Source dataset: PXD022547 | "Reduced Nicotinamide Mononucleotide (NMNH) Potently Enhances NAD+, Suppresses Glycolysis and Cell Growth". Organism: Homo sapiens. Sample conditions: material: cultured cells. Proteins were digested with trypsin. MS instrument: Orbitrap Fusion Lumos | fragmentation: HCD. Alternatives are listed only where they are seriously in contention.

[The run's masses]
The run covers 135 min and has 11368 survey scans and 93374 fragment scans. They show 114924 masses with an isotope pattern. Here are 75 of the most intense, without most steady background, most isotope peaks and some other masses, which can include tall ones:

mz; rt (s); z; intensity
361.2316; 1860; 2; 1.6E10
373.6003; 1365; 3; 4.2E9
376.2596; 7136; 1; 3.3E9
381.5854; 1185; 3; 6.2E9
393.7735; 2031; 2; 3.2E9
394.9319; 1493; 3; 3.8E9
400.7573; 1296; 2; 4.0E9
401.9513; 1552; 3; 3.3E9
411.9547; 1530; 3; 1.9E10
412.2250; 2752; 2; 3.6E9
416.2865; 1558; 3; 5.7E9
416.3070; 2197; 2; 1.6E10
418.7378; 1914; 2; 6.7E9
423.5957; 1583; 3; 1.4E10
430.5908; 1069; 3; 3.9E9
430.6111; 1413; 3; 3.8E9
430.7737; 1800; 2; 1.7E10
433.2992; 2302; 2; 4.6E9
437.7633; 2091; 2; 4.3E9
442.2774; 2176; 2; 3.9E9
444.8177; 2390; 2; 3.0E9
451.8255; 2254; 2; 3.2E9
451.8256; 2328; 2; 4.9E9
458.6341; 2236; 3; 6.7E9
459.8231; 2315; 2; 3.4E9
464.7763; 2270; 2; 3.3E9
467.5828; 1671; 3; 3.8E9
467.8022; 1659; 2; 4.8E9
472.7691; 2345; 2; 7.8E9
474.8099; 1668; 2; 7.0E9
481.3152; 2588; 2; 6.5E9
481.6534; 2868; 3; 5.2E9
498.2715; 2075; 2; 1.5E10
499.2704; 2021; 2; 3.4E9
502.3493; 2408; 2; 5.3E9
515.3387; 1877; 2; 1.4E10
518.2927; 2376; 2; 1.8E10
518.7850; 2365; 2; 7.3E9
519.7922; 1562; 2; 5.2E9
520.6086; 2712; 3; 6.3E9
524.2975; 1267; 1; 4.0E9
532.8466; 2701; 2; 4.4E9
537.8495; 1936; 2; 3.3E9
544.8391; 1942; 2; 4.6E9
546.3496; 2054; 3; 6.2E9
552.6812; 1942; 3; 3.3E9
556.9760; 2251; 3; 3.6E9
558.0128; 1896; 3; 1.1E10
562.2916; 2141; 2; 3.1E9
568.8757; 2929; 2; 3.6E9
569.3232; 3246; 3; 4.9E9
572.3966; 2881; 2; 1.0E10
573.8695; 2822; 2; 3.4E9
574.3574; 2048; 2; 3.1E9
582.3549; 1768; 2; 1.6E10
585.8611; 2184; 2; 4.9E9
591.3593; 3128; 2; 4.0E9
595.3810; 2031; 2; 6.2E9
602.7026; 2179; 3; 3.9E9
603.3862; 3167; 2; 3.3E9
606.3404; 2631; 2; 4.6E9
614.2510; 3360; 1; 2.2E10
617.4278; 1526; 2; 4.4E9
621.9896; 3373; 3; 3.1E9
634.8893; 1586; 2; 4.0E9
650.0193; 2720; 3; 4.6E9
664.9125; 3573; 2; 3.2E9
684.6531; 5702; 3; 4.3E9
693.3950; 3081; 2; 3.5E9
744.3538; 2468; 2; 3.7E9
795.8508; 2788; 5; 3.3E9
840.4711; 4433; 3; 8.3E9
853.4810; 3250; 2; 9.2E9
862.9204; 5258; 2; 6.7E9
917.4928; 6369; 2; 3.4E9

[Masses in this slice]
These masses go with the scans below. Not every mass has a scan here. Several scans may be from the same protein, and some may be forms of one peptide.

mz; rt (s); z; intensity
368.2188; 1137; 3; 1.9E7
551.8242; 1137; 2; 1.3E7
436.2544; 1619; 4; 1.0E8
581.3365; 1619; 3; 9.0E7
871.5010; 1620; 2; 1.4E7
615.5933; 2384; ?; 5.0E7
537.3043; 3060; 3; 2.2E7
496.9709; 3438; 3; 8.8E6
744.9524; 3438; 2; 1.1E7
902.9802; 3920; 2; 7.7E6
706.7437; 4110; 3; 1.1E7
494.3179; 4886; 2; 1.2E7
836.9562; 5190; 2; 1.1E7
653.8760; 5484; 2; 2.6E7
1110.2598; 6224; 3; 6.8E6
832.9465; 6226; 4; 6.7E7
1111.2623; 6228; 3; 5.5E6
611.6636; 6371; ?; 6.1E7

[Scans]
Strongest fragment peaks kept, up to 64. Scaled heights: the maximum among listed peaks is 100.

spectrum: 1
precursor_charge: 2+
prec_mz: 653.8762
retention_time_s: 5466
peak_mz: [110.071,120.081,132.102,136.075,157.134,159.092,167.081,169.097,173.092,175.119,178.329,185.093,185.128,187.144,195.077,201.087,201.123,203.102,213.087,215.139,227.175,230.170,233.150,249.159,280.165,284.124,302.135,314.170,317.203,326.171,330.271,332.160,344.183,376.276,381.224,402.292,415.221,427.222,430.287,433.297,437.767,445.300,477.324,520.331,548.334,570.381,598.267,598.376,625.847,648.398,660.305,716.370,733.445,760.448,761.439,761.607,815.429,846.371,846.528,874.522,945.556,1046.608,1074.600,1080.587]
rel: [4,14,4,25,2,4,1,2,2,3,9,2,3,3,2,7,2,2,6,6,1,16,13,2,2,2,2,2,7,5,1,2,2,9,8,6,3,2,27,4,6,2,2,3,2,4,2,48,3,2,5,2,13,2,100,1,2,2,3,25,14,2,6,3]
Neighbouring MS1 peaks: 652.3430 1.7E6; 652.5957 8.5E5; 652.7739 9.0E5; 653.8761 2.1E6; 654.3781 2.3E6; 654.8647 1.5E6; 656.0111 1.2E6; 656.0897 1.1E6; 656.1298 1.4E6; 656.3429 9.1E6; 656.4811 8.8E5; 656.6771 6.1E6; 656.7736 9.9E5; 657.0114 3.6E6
Top candidate: (tmt)-SIPAYLAETL
P(correct): 0.99
Could also be: none
Source protein: Annexin A5 (ANXA5, P08758)
Explained peaks: {"b(5)": 761.439, "b(4)": 598.376, "b(2)": 430.287, "Y immonium": 136.075, "b(6)": 874.522, "tag ion": 230.170, "b(7)": 945.556, "y(2)": 233.150, "a(5)": 733.445, "b(1)": 317.203, "internal AE": 201.087, "y(2)-H2O": 215.139, "a(2)": 402.292, "b(8)": 1074.600, "y(1)": 132.102, "a(4)": 570.381, "internal LA": 185.128, "a(6)": 846.528, "y(4)-H2O": 415.221, "internal AET-H2O": 284.124, "internal AET": 302.135, "internal LA-CO": 157.134, "internal LAE": 314.170, "internal AE-CO": 173.092, "internal PA": 169.097, "a(8)": 1046.608, "y(3)-H2O": 344.183, "internal PAY": 332.160}

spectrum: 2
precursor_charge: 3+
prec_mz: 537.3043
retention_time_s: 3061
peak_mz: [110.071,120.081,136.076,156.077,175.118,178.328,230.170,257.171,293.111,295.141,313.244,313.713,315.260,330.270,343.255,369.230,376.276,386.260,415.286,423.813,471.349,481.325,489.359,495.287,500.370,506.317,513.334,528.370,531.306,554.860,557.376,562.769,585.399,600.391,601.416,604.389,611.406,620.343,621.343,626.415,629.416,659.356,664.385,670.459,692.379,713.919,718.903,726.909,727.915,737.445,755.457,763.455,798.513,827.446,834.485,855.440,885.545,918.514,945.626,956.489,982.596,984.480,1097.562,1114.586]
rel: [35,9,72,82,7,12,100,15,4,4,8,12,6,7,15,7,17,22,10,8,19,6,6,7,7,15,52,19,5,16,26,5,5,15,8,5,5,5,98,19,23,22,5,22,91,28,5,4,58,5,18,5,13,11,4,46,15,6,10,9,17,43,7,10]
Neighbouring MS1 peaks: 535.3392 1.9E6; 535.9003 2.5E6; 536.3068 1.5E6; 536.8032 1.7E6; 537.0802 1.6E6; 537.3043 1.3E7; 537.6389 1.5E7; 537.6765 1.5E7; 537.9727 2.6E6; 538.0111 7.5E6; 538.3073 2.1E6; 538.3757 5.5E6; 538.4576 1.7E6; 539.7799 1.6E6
Top candidate: (tmt)-LYDAYELK(tmt)H
P(correct): 0.99
Could also be: none
Source protein: Annexin A5 (ANXA5, P08758)
Explained peaks: {"tag ion": 230.170, "b(3)": 621.343, "b(4)": 692.379, "y(1)": 156.077, "Y immonium": 136.076, "b(8)²⁺": 727.915, "y(2)": 513.334, "b(5)": 855.440, "b(6)": 984.480, "H immonium": 110.071, "y(3)": 626.415, "internal LK(tmt)": 471.349, "y(4)": 755.457, "internal ELK(tmt)": 600.391, "b(2)": 506.317, "b(1)": 343.255, "y(2)²⁺": 257.171, "y(3)²⁺": 313.713, "a(5)": 827.446, "a(6)": 956.489, "y(4)-H2O²⁺": 369.230, "y(6)²⁺": 495.287, "b(7)": 1097.562, "a(1)": 315.260, "y(5)": 918.514, "internal YELK(tmt)": 763.455, "y(4)-H2O": 737.445, "p-H2O³⁺": 531.306, "b(8)-H2O²⁺": 718.903, "a(4)": 664.385, "internal YE": 293.111}

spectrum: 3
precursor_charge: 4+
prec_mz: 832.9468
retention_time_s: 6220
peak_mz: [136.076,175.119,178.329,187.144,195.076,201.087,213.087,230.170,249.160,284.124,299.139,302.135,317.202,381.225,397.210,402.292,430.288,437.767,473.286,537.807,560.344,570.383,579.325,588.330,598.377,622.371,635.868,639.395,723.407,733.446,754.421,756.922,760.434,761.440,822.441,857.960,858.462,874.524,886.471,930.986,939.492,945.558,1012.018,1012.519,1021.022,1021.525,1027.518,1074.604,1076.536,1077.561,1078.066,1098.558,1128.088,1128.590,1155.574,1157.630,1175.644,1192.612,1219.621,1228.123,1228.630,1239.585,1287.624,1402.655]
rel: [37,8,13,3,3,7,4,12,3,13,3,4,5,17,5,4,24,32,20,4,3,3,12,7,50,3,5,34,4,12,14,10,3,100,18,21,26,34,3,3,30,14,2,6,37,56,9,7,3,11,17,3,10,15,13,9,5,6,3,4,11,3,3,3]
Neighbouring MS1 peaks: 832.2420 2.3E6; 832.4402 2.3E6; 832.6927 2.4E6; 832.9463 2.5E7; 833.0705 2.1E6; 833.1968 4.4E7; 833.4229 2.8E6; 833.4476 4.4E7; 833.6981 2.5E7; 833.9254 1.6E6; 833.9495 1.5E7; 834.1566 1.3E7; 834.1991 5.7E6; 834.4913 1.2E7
Relative to scan 1, the neutral mass is about 2022.02 Da heavier. Recurring here: scan 1's b(1), b(2), b(4), b(5), b(6), b(7) and b(8).
Top candidate: (tmt)-SIPAYLAETLYYAMK(tmt)GAGTDDHTLIR
P(correct): 0.99
Could also be: none
Source protein: Annexin A5 (ANXA5, P08758)
Explained peaks: {"b(5)": 761.440, "y(16)²⁺ M+1": 1021.525, "b(4)": 598.377, "Y immonium": 136.076, "y(16)²⁺": 1021.022, "y(5)": 639.395, "b(6)": 874.524, "y(15)²⁺": 939.492, "y(14)²⁺ M+1": 858.462, "b(2)": 430.288, "y(14)²⁺": 857.960, "y(13)²⁺": 822.441, "y(17)²⁺ M+1": 1078.066, "y(18)²⁺ M+1": 1128.590, "b(7)": 945.558, "y(6)": 754.421, "internal AET-H2O": 284.124, "y(11)": 1155.574, "a(5)": 733.446, "tag ion": 230.170, "y(20)²⁺ M+1": 1228.630, "y(17)²⁺": 1077.561, "y(18)²⁺": 1128.088, "y(12)²⁺": 756.922, "y(9)": 1027.518, "y(1)": 175.119, "internal AE": 201.087, "b(8)": 1074.604, "y(19)²⁺": 1192.612, "y(16)-NH3²⁺": 1012.519, "b(1)": 317.202, "b(9)": 1175.644, "y(20)²⁺": 1228.123, "internal AET": 302.135, "internal YAMK(tmt)": 723.407, "a(2)": 402.292, "internal AMK(tmt)": 560.344, "y(10)": 1098.558, "y(20)-NH3²⁺": 1219.621, "y(5)-NH3": 622.371, "y(15)-NH3²⁺": 930.986, "a(4)": 570.383, "y(16)-H2O²⁺": 1012.018}

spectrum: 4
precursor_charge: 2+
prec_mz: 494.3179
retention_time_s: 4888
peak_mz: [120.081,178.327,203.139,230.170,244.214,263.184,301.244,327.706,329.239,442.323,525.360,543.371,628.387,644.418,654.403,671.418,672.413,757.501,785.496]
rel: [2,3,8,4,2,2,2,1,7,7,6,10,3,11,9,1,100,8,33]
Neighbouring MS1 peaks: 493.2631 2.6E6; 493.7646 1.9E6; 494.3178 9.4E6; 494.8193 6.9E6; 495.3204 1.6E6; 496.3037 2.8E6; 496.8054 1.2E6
Top candidate: (tmt)-VLTEIIA
P(correct): 0.98
Could also be: none
Source protein: Annexin A5 (ANXA5, P08758)
Explained peaks: {"b(4)": 672.413, "b(5)": 785.496, "a(4)": 644.418, "b(3)": 543.371, "b(4)-H2O": 654.403, "a(5)": 757.501, "y(2)": 203.139, "b(1)": 329.239, "b(2)": 442.323, "b(3)-H2O": 525.360, "tag ion": 230.170, "a(1)": 301.244}

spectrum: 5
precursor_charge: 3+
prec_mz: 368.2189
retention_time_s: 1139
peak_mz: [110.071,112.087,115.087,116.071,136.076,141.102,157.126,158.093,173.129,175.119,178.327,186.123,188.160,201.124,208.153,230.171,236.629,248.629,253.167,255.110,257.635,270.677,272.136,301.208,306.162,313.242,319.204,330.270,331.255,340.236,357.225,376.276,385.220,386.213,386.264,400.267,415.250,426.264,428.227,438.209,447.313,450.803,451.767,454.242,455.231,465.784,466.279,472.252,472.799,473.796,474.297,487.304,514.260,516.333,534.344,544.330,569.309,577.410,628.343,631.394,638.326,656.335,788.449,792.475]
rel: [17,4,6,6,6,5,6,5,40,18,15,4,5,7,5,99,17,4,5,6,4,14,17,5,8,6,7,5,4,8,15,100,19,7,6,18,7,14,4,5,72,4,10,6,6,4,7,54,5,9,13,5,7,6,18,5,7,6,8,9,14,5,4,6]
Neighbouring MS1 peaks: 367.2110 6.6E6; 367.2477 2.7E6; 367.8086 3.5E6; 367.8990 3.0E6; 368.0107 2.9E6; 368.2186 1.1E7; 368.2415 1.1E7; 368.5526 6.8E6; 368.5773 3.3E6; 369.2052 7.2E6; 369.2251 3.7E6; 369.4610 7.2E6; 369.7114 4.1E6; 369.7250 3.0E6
Top candidate: SLRDPSAK(tmt)
P(correct): 0.99
Could also be: none
Source protein: Tryptophan--tRNA ligase, mitochondrial (WARS2, Q9UGM6)
Explained peaks: {"y(1)": 376.276, "tag ion": 230.171, "y(2)": 447.313, "b(4)": 472.252, "a(2)": 173.129, "internal LRD": 385.220, "y(3)": 534.344, "internal RD": 272.136, "b(4)²⁺": 236.629, "b(3)": 357.225, "b(6)-H2O": 638.326, "y(6)²⁺": 451.767, "y(4)": 631.394, "a(6)": 628.343, "b(5)": 569.309, "b(2)": 201.124, "b(4)-H2O": 454.242, "y(3)-H2O": 516.333, "b(6)": 656.335, "R-NH3 immonium": 112.087}

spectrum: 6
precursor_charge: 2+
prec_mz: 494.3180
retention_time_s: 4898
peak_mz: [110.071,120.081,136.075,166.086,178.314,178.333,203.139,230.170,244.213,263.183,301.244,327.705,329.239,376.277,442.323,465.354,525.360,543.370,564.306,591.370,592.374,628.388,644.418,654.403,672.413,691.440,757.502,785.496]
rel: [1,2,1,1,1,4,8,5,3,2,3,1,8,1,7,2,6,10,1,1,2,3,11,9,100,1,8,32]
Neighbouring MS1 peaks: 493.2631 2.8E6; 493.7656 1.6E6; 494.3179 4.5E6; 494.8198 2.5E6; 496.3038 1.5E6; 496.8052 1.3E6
Same precursor as scan 4 and at about the same time. Shared peaks include scan 4's b(1), b(2), b(3), b(4), b(5) and y(2).
Top candidate: (tmt)-VLTEIIA
P(correct): 0.95
Could also be: none
Source protein: Annexin A5 (ANXA5, P08758)
Explained peaks: {"b(4)": 672.413, "b(5)": 785.496, "a(4)": 644.418, "b(3)": 543.370, "b(4)-H2O": 654.403, "b(1)": 329.239, "a(5)": 757.502, "y(2)": 203.139, "b(2)": 442.323, "b(3)-H2O": 525.360, "tag ion": 230.170, "a(1)": 301.244}

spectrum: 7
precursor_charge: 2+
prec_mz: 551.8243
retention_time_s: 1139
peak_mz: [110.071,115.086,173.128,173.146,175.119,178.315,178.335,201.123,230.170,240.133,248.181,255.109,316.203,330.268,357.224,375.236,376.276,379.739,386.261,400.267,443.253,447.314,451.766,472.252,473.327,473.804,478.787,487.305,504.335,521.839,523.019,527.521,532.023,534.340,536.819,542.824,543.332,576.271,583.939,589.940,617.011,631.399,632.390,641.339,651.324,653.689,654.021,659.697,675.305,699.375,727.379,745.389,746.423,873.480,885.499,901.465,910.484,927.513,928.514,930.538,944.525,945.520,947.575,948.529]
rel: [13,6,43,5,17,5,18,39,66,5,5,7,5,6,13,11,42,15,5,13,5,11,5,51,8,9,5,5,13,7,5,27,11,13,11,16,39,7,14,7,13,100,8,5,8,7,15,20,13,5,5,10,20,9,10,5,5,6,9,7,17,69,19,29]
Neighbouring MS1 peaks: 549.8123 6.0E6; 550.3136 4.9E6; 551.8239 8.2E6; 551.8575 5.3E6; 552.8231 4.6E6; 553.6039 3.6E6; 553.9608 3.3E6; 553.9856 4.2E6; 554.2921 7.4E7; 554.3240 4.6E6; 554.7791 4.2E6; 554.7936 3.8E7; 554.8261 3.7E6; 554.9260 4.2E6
Same neutral mass as scan 5, at another charge and at about the same time. Recurring here: that scan's b(2), b(3), b(4), y(1), y(2), y(3), y(4) and y(6)²⁺.
Top candidate: SLRDPSAK(tmt)
P(correct): 0.99
Could also be: none
Source protein: Tryptophan--tRNA ligase, mitochondrial (WARS2, Q9UGM6)
Explained peaks: {"y(4)": 631.399, "tag ion": 230.170, "b(4)": 472.252, "a(2)": 173.128, "y(1)": 376.276, "b(2)": 201.123, "y(5)": 746.423, "p-H2O²⁺": 542.824, "b(3)": 357.224, "y(3)": 534.340, "y(2)": 447.314, "y(6)-NH3": 885.499, "b(7)": 727.379, "y(6)-NH3²⁺": 443.253, "a(7)": 699.375, "y(6)²⁺": 451.766, "y(4)²⁺": 316.203}

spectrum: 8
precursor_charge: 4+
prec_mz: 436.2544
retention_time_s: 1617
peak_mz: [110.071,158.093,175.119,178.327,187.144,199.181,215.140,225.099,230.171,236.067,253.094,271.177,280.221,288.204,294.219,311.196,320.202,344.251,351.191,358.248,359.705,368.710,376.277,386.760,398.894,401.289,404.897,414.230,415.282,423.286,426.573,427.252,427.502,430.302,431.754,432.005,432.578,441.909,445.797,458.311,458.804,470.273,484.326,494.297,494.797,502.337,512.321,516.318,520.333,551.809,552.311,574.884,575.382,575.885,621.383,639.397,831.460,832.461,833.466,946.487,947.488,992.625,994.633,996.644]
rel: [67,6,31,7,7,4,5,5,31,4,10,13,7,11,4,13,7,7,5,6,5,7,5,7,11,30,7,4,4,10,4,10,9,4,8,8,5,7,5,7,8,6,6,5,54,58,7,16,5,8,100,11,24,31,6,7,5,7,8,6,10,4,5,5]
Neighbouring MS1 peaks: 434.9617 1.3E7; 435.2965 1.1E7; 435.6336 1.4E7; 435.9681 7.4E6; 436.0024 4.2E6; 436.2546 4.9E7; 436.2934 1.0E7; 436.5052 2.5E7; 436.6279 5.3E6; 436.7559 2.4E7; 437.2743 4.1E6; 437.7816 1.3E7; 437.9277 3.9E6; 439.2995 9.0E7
Top candidate: (tmt)-K(tmt)GAGTDDHTLIR
P(correct): 0.99
Could also be: none
Source protein: Annexin A5 (ANXA5, P08758)
Explained peaks: {"b(7)²⁺": 552.311, "H immonium": 110.071, "y(4)": 502.337, "b(6)²⁺": 494.797, "y(1)": 175.119, "tag ion": 230.171, "y(3)": 401.289, "y(5)-H2O²⁺": 311.196, "y(2)-NH3": 271.177, "y(2)": 288.204, "internal DH": 253.094, "p-H2O⁴⁺": 431.754, "p-NH3⁴⁺": 432.005, "internal TL-CO": 187.144, "b(4)²⁺": 386.760, "y(6)-H2O²⁺": 368.710, "y(5)": 639.397, "y(5)²⁺": 320.202, "b(3)²⁺": 358.248, "y(1)-NH3": 158.093, "y(4)-H2O": 484.326, "y(5)-H2O": 621.383, "internal DH-CO": 225.099, "internal TL": 215.140, "b(8)³⁺": 414.230, "b(1)²⁺": 294.219}

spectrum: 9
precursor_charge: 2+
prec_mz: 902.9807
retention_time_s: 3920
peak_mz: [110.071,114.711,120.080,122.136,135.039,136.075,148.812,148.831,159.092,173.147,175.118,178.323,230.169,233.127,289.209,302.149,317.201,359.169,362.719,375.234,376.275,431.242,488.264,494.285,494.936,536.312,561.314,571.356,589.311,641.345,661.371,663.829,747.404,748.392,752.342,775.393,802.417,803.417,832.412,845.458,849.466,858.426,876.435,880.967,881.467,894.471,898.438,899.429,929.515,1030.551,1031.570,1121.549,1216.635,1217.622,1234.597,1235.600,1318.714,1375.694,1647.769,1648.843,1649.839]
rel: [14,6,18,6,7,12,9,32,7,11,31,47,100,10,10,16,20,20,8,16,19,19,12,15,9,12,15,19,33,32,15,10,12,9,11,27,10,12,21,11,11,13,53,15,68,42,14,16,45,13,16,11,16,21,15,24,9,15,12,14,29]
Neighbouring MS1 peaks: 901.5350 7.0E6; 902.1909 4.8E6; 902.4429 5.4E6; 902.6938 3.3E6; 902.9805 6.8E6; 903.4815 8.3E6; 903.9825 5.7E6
Top candidate: (tmt)-SNGTWTPFNPVTVR
P(correct): 0.99
Could also be: none
Source protein: Programmed cell death protein 6 (PDCD6, O75340)
Explained peaks: {"tag ion": 230.169, "b(6)": 876.435, "y(8)": 929.515, "p-NH3²⁺": 894.471, "b(4)": 589.311, "y(1)": 175.118, "b(5)": 775.393, "internal PFN": 359.169, "b(1)": 317.201, "b(2)": 431.242, "y(5)": 571.356, "F immonium": 120.080, "y(3)": 375.234, "y(10)": 1216.635, "b(9)": 1234.597, "a(4)": 561.314, "y(9)": 1030.551, "b(6)-H2O": 858.426, "b(3)": 488.264, "a(1)": 289.209, "W immonium": 159.092}

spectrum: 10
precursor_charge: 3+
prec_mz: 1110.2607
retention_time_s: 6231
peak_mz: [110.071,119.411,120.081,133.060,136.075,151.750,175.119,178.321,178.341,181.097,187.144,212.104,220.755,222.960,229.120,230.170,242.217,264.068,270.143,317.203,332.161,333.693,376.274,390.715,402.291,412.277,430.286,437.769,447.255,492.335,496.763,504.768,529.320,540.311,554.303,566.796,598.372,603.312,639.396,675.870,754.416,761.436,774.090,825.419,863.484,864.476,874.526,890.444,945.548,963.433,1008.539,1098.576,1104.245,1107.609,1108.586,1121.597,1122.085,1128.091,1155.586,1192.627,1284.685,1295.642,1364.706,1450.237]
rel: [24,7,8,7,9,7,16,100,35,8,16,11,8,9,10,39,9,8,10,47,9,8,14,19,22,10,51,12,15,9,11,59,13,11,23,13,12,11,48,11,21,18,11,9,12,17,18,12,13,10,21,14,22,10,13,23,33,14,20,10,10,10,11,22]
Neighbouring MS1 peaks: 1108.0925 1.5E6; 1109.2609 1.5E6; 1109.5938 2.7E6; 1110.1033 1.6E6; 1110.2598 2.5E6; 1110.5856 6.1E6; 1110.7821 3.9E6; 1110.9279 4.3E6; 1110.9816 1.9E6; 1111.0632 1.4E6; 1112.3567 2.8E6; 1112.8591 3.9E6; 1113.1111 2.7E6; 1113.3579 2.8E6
Same neutral mass as scan 3, in a different charge state and at about the same time. Recurring here: scan 3's b(6), b(7), y(1), y(5), y(6), y(11), y(18)²⁺ and y(19)²⁺.
Top candidate: (tmt)-SIPAYLAETLYYAMK(tmt)GAGTDDHTLIR
P(correct): 0.90
Could also be: none
Source protein: Annexin A5 (ANXA5, P08758)
Explained peaks: {"b(2)": 430.286, "y(5)": 639.396, "b(1)": 317.203, "tag ion": 230.170, "H immonium": 110.071, "y(24)²⁺": 1450.237, "a(2)": 402.291, "p-H2O³⁺": 1104.245, "y(6)": 754.416, "y(11)": 1155.586, "b(6)": 874.526, "b(5)": 761.436, "y(1)": 175.119, "y(18)²⁺": 1128.091, "b(7)": 945.548, "b(4)": 598.372, "y(19)²⁺": 1192.627, "y(21)²⁺": 1284.685, "b(16)-NH3²⁺": 1107.609, "b(2)-H2O": 412.277, "internal PAY": 332.161, "Y immonium": 136.075}

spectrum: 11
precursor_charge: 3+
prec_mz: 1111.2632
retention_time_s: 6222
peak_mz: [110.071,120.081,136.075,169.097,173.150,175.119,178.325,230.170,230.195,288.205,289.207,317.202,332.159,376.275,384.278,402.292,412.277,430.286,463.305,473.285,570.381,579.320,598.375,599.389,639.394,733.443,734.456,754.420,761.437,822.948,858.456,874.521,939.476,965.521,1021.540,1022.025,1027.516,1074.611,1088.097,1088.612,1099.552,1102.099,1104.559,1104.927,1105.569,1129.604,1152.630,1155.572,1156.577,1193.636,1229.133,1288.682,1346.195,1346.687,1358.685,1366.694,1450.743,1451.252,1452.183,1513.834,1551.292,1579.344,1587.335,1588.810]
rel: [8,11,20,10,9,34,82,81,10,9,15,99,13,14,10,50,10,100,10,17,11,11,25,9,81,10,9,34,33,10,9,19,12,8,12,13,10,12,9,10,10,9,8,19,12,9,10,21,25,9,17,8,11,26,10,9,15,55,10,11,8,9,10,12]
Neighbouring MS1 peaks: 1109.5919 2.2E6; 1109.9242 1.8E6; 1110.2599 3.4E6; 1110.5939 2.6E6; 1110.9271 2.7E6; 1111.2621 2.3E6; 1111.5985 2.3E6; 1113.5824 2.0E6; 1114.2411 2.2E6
Top candidate: (tmt)-SIPAYLAETLYYAMK(tmt)GAGTDDHTLIR with an M+3 precursor
P(correct): 0.99
Could also be: none
Source protein: Annexin A5 (ANXA5, P08758)
Explained peaks: {"b(2)": 430.286, "b(1)": 317.202, "tag ion": 230.170, "y(5)": 639.394, "a(2)": 402.292, "y(1)": 175.119, "y(6)": 754.420, "b(5)": 761.437, "b(4)": 598.375, "y(11) M+1": 1156.577, "y(11)": 1155.572, "Y immonium": 136.075, "b(6)": 874.521, "a(1)": 289.207, "internal PAY": 332.159, "b(8)": 1074.611, "a(4)": 570.381, "b(2)-H2O": 412.277, "a(5)": 733.443, "internal PA": 169.097, "y(9)": 1027.516, "y(2)": 288.205, "H immonium": 110.071}

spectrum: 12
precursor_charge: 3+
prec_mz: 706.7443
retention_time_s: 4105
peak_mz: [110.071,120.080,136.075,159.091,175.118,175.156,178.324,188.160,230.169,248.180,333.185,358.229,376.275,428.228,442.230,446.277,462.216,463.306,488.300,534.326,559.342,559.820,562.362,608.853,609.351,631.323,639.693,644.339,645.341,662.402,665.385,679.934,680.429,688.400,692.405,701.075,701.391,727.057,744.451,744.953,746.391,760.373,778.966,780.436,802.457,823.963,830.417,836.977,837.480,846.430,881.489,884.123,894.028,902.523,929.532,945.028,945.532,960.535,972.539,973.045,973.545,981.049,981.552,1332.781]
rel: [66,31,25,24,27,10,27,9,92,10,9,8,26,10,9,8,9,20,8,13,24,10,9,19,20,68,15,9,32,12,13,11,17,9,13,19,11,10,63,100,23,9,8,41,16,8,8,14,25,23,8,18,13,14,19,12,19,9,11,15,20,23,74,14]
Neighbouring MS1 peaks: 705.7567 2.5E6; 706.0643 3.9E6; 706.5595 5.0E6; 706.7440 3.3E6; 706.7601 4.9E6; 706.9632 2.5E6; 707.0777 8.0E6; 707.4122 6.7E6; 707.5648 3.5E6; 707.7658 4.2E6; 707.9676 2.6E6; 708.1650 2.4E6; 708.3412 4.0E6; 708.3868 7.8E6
Top candidate: (tmt)-GAGTN(deam)EK(tmt)VLTEIIASR
P(correct): 0.98
Could also be: none
Source protein: Annexin A5 (ANXA5, P08758)
Explained peaks: {"y(11)²⁺ M+1": 744.953, "tag ion": 230.169, "b(5)": 631.323, "y(11)²⁺": 744.451, "b(11)²⁺": 780.436, "y(1)": 175.118, "b(12)²⁺ M+1": 837.480, "b(8)²⁺ M+1": 609.351, "b(15)²⁺ M+2": 973.545, "p-NH3³⁺": 701.075, "b(8)²⁺": 608.853, "y(10)²⁺ M+1": 680.429, "b(15)²⁺ M+1": 973.045, "y(8)": 902.523, "b(12)²⁺": 836.977, "b(9)²⁺": 665.385, "y(10)²⁺": 679.934, "b(15)²⁺": 972.539, "y(6)": 688.400, "y(3)": 333.185, "b(6)": 760.373, "y(4)": 446.277, "b(2)": 358.229}

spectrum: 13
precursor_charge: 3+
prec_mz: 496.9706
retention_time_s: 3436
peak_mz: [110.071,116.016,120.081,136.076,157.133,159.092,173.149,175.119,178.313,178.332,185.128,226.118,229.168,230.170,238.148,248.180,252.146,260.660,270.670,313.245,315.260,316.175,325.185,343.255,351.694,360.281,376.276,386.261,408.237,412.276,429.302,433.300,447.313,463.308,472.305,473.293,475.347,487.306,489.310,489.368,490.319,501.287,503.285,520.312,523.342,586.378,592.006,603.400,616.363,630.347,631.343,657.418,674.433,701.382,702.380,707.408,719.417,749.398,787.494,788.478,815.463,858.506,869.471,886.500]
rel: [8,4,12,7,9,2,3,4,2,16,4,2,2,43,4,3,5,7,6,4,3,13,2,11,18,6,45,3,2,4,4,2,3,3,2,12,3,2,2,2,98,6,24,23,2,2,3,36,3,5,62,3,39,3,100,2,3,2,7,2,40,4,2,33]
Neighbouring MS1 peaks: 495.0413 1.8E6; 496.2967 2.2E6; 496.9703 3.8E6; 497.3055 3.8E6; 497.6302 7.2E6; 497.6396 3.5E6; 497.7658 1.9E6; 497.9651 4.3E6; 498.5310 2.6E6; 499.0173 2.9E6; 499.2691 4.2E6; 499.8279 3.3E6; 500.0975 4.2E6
Top candidate: (tmt)-LC(cam)QALAINK(tmt)
P(correct): 0.99
Could also be: none
Source protein: DNA-3-methyladenine glycosylase (MPG, P29372)
Explained peaks: {"b(4)": 702.380, "y(2)": 490.319, "b(3)": 631.343, "y(1)": 376.276, "tag ion": 230.170, "b(5)": 815.463, "y(4)": 674.433, "y(3)": 603.400, "b(6)": 886.500, "b(2)": 503.285, "y(2)-NH3": 473.293, "b(1)": 343.255, "internal AL-CO": 157.133, "a(6)": 858.506, "internal AL": 185.128, "a(1)": 315.260, "y(4)-NH3": 657.418, "y(3)-NH3": 586.378, "b(6)-NH3": 869.471, "y(2)-H2O": 472.305}

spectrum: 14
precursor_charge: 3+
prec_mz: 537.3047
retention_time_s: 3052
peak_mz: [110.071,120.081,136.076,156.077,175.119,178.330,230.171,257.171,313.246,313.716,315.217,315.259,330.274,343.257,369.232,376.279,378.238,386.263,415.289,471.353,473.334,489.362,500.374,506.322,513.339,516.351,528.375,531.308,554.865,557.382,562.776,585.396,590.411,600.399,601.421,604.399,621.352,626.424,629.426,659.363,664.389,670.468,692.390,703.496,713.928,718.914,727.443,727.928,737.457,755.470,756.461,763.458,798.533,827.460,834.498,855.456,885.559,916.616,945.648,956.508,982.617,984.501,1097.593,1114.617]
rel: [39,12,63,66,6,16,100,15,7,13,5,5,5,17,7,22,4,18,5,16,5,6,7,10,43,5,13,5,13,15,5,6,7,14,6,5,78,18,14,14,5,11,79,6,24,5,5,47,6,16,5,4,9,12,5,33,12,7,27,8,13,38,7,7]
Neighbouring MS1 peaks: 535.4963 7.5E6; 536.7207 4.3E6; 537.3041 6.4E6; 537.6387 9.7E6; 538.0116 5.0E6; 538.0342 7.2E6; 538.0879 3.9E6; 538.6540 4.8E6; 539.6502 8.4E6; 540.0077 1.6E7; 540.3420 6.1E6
Same precursor as scan 2 and at about the same time. Recurring here: scan 2's b(6), b(8)²⁺, y(1), y(2), y(2)²⁺, y(3), y(3)²⁺ and y(4).
Top candidate: (tmt)-LYDAYELK(tmt)H
P(correct): 0.99
Could also be: none
Source protein: Annexin A5 (ANXA5, P08758)
Explained peaks: {"tag ion": 230.171, "b(4)": 692.390, "b(3)": 621.352, "y(1)": 156.077, "Y immonium": 136.076, "b(8)²⁺": 727.928, "y(2)": 513.339, "H immonium": 110.071, "b(6)": 984.501, "b(5)": 855.456, "y(3)": 626.424, "b(1)": 343.257, "y(4)": 755.470, "internal LK(tmt)": 471.353, "y(2)²⁺": 257.171, "internal ELK(tmt)": 600.399, "y(3)²⁺": 313.716, "a(5)": 827.460, "b(2)": 506.322, "a(6)": 956.508, "b(7)": 1097.593, "y(4)-H2O²⁺": 369.232, "y(4)-H2O": 737.457, "b(8)-H2O²⁺": 718.914, "a(4)": 664.389, "a(1)": 315.259, "p-H2O³⁺": 531.308, "y(4)²⁺": 378.238, "internal YELK(tmt)": 763.458}

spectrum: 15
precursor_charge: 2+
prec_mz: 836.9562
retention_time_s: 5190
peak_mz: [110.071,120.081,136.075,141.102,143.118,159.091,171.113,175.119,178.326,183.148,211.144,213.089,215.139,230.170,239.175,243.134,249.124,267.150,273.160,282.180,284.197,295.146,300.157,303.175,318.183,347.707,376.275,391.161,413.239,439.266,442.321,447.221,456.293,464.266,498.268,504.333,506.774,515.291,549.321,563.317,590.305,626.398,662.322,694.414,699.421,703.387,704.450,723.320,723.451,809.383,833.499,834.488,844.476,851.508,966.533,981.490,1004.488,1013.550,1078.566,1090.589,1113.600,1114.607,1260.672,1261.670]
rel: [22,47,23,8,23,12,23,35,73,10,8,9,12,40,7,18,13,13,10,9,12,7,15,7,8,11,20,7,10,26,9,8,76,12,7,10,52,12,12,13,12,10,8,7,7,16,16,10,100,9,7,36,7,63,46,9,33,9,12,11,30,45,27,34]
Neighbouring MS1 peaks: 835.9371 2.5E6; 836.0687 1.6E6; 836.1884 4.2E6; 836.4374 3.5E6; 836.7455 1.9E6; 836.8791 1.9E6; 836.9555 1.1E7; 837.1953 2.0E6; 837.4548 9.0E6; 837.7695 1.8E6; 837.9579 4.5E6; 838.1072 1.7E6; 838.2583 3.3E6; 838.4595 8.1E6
Top candidate: LGLEFFDQPAVPLAR
P(correct): 0.99
Could also be: none
Source protein: DNA-3-methyladenine glycosylase (MPG, P29372)
Explained peaks: {"y(7)": 723.451, "y(4)": 456.293, "y(8)": 851.508, "F immonium": 120.081, "y(9)": 966.533, "y(8)-NH3": 834.488, "y(1)": 175.119, "y(11) M+1": 1261.670, "y(10)": 1113.600, "y(11)": 1260.672, "y(4)-NH3": 439.266, "a(2)": 143.118, "b(2)": 171.113, "internal LE": 243.134, "internal GLE": 300.157, "internal FF-CO": 267.150, "internal LE-CO": 215.139, "b(3)": 284.197, "internal PL-CO": 183.148, "y(6)": 626.398, "b(4)": 413.239, "internal PLA": 282.180, "internal PL": 211.144, "internal GLEF": 447.221, "internal FF": 295.146, "internal FDQ": 391.161}

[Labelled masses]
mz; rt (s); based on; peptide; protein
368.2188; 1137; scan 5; SLRDPSAK(tmt); WARS2
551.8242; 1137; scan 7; SLRDPSAK(tmt); WARS2
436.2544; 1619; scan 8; (tmt)-K(tmt)GAGTDDHTLIR; ANXA5
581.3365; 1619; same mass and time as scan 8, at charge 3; (tmt)-K(tmt)GAGTDDHTLIR; ANXA5
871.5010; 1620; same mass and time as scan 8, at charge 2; (tmt)-K(tmt)GAGTDDHTLIR; ANXA5
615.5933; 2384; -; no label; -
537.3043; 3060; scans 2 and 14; (tmt)-LYDAYELK(tmt)H; ANXA5
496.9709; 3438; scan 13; (tmt)-LC(cam)QALAINK(tmt); MPG
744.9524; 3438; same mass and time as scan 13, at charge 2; (tmt)-LC(cam)QALAINK(tmt); MPG
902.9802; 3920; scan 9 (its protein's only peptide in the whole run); (tmt)-SNGTWTPFNPVTVR; PDCD6 (rests on one peptide)
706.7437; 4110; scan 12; (tmt)-GAGTN(deam)EK(tmt)VLTEIIASR; ANXA5
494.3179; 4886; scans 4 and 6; (tmt)-VLTEIIA; ANXA5
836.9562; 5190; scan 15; LGLEFFDQPAVPLAR; MPG
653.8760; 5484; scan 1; (tmt)-SIPAYLAETL; ANXA5
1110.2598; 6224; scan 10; (tmt)-SIPAYLAETLYYAMK(tmt)GAGTDDHTLIR; ANXA5
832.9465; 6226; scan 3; (tmt)-SIPAYLAETLYYAMK(tmt)GAGTDDHTLIR; ANXA5
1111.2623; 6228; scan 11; (tmt)-SIPAYLAETLYYAMK(tmt)GAGTDDHTLIR with an M+3 precursor; ANXA5
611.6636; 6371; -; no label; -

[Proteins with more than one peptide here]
- Scans 1, 2, 3, 4, 6, 8, 10, 11, 12 and 14: 6 peptides of Annexin A5 (ANXA5, P08758). These scans cover residues 90-98, 102-117 and 246-271 of its 320 residues.
- Scans 13 and 15: 2 peptides of DNA-3-methyladenine glycosylase (MPG, P29372). These scans cover residues 86-100 and 221-229 of its 298 residues.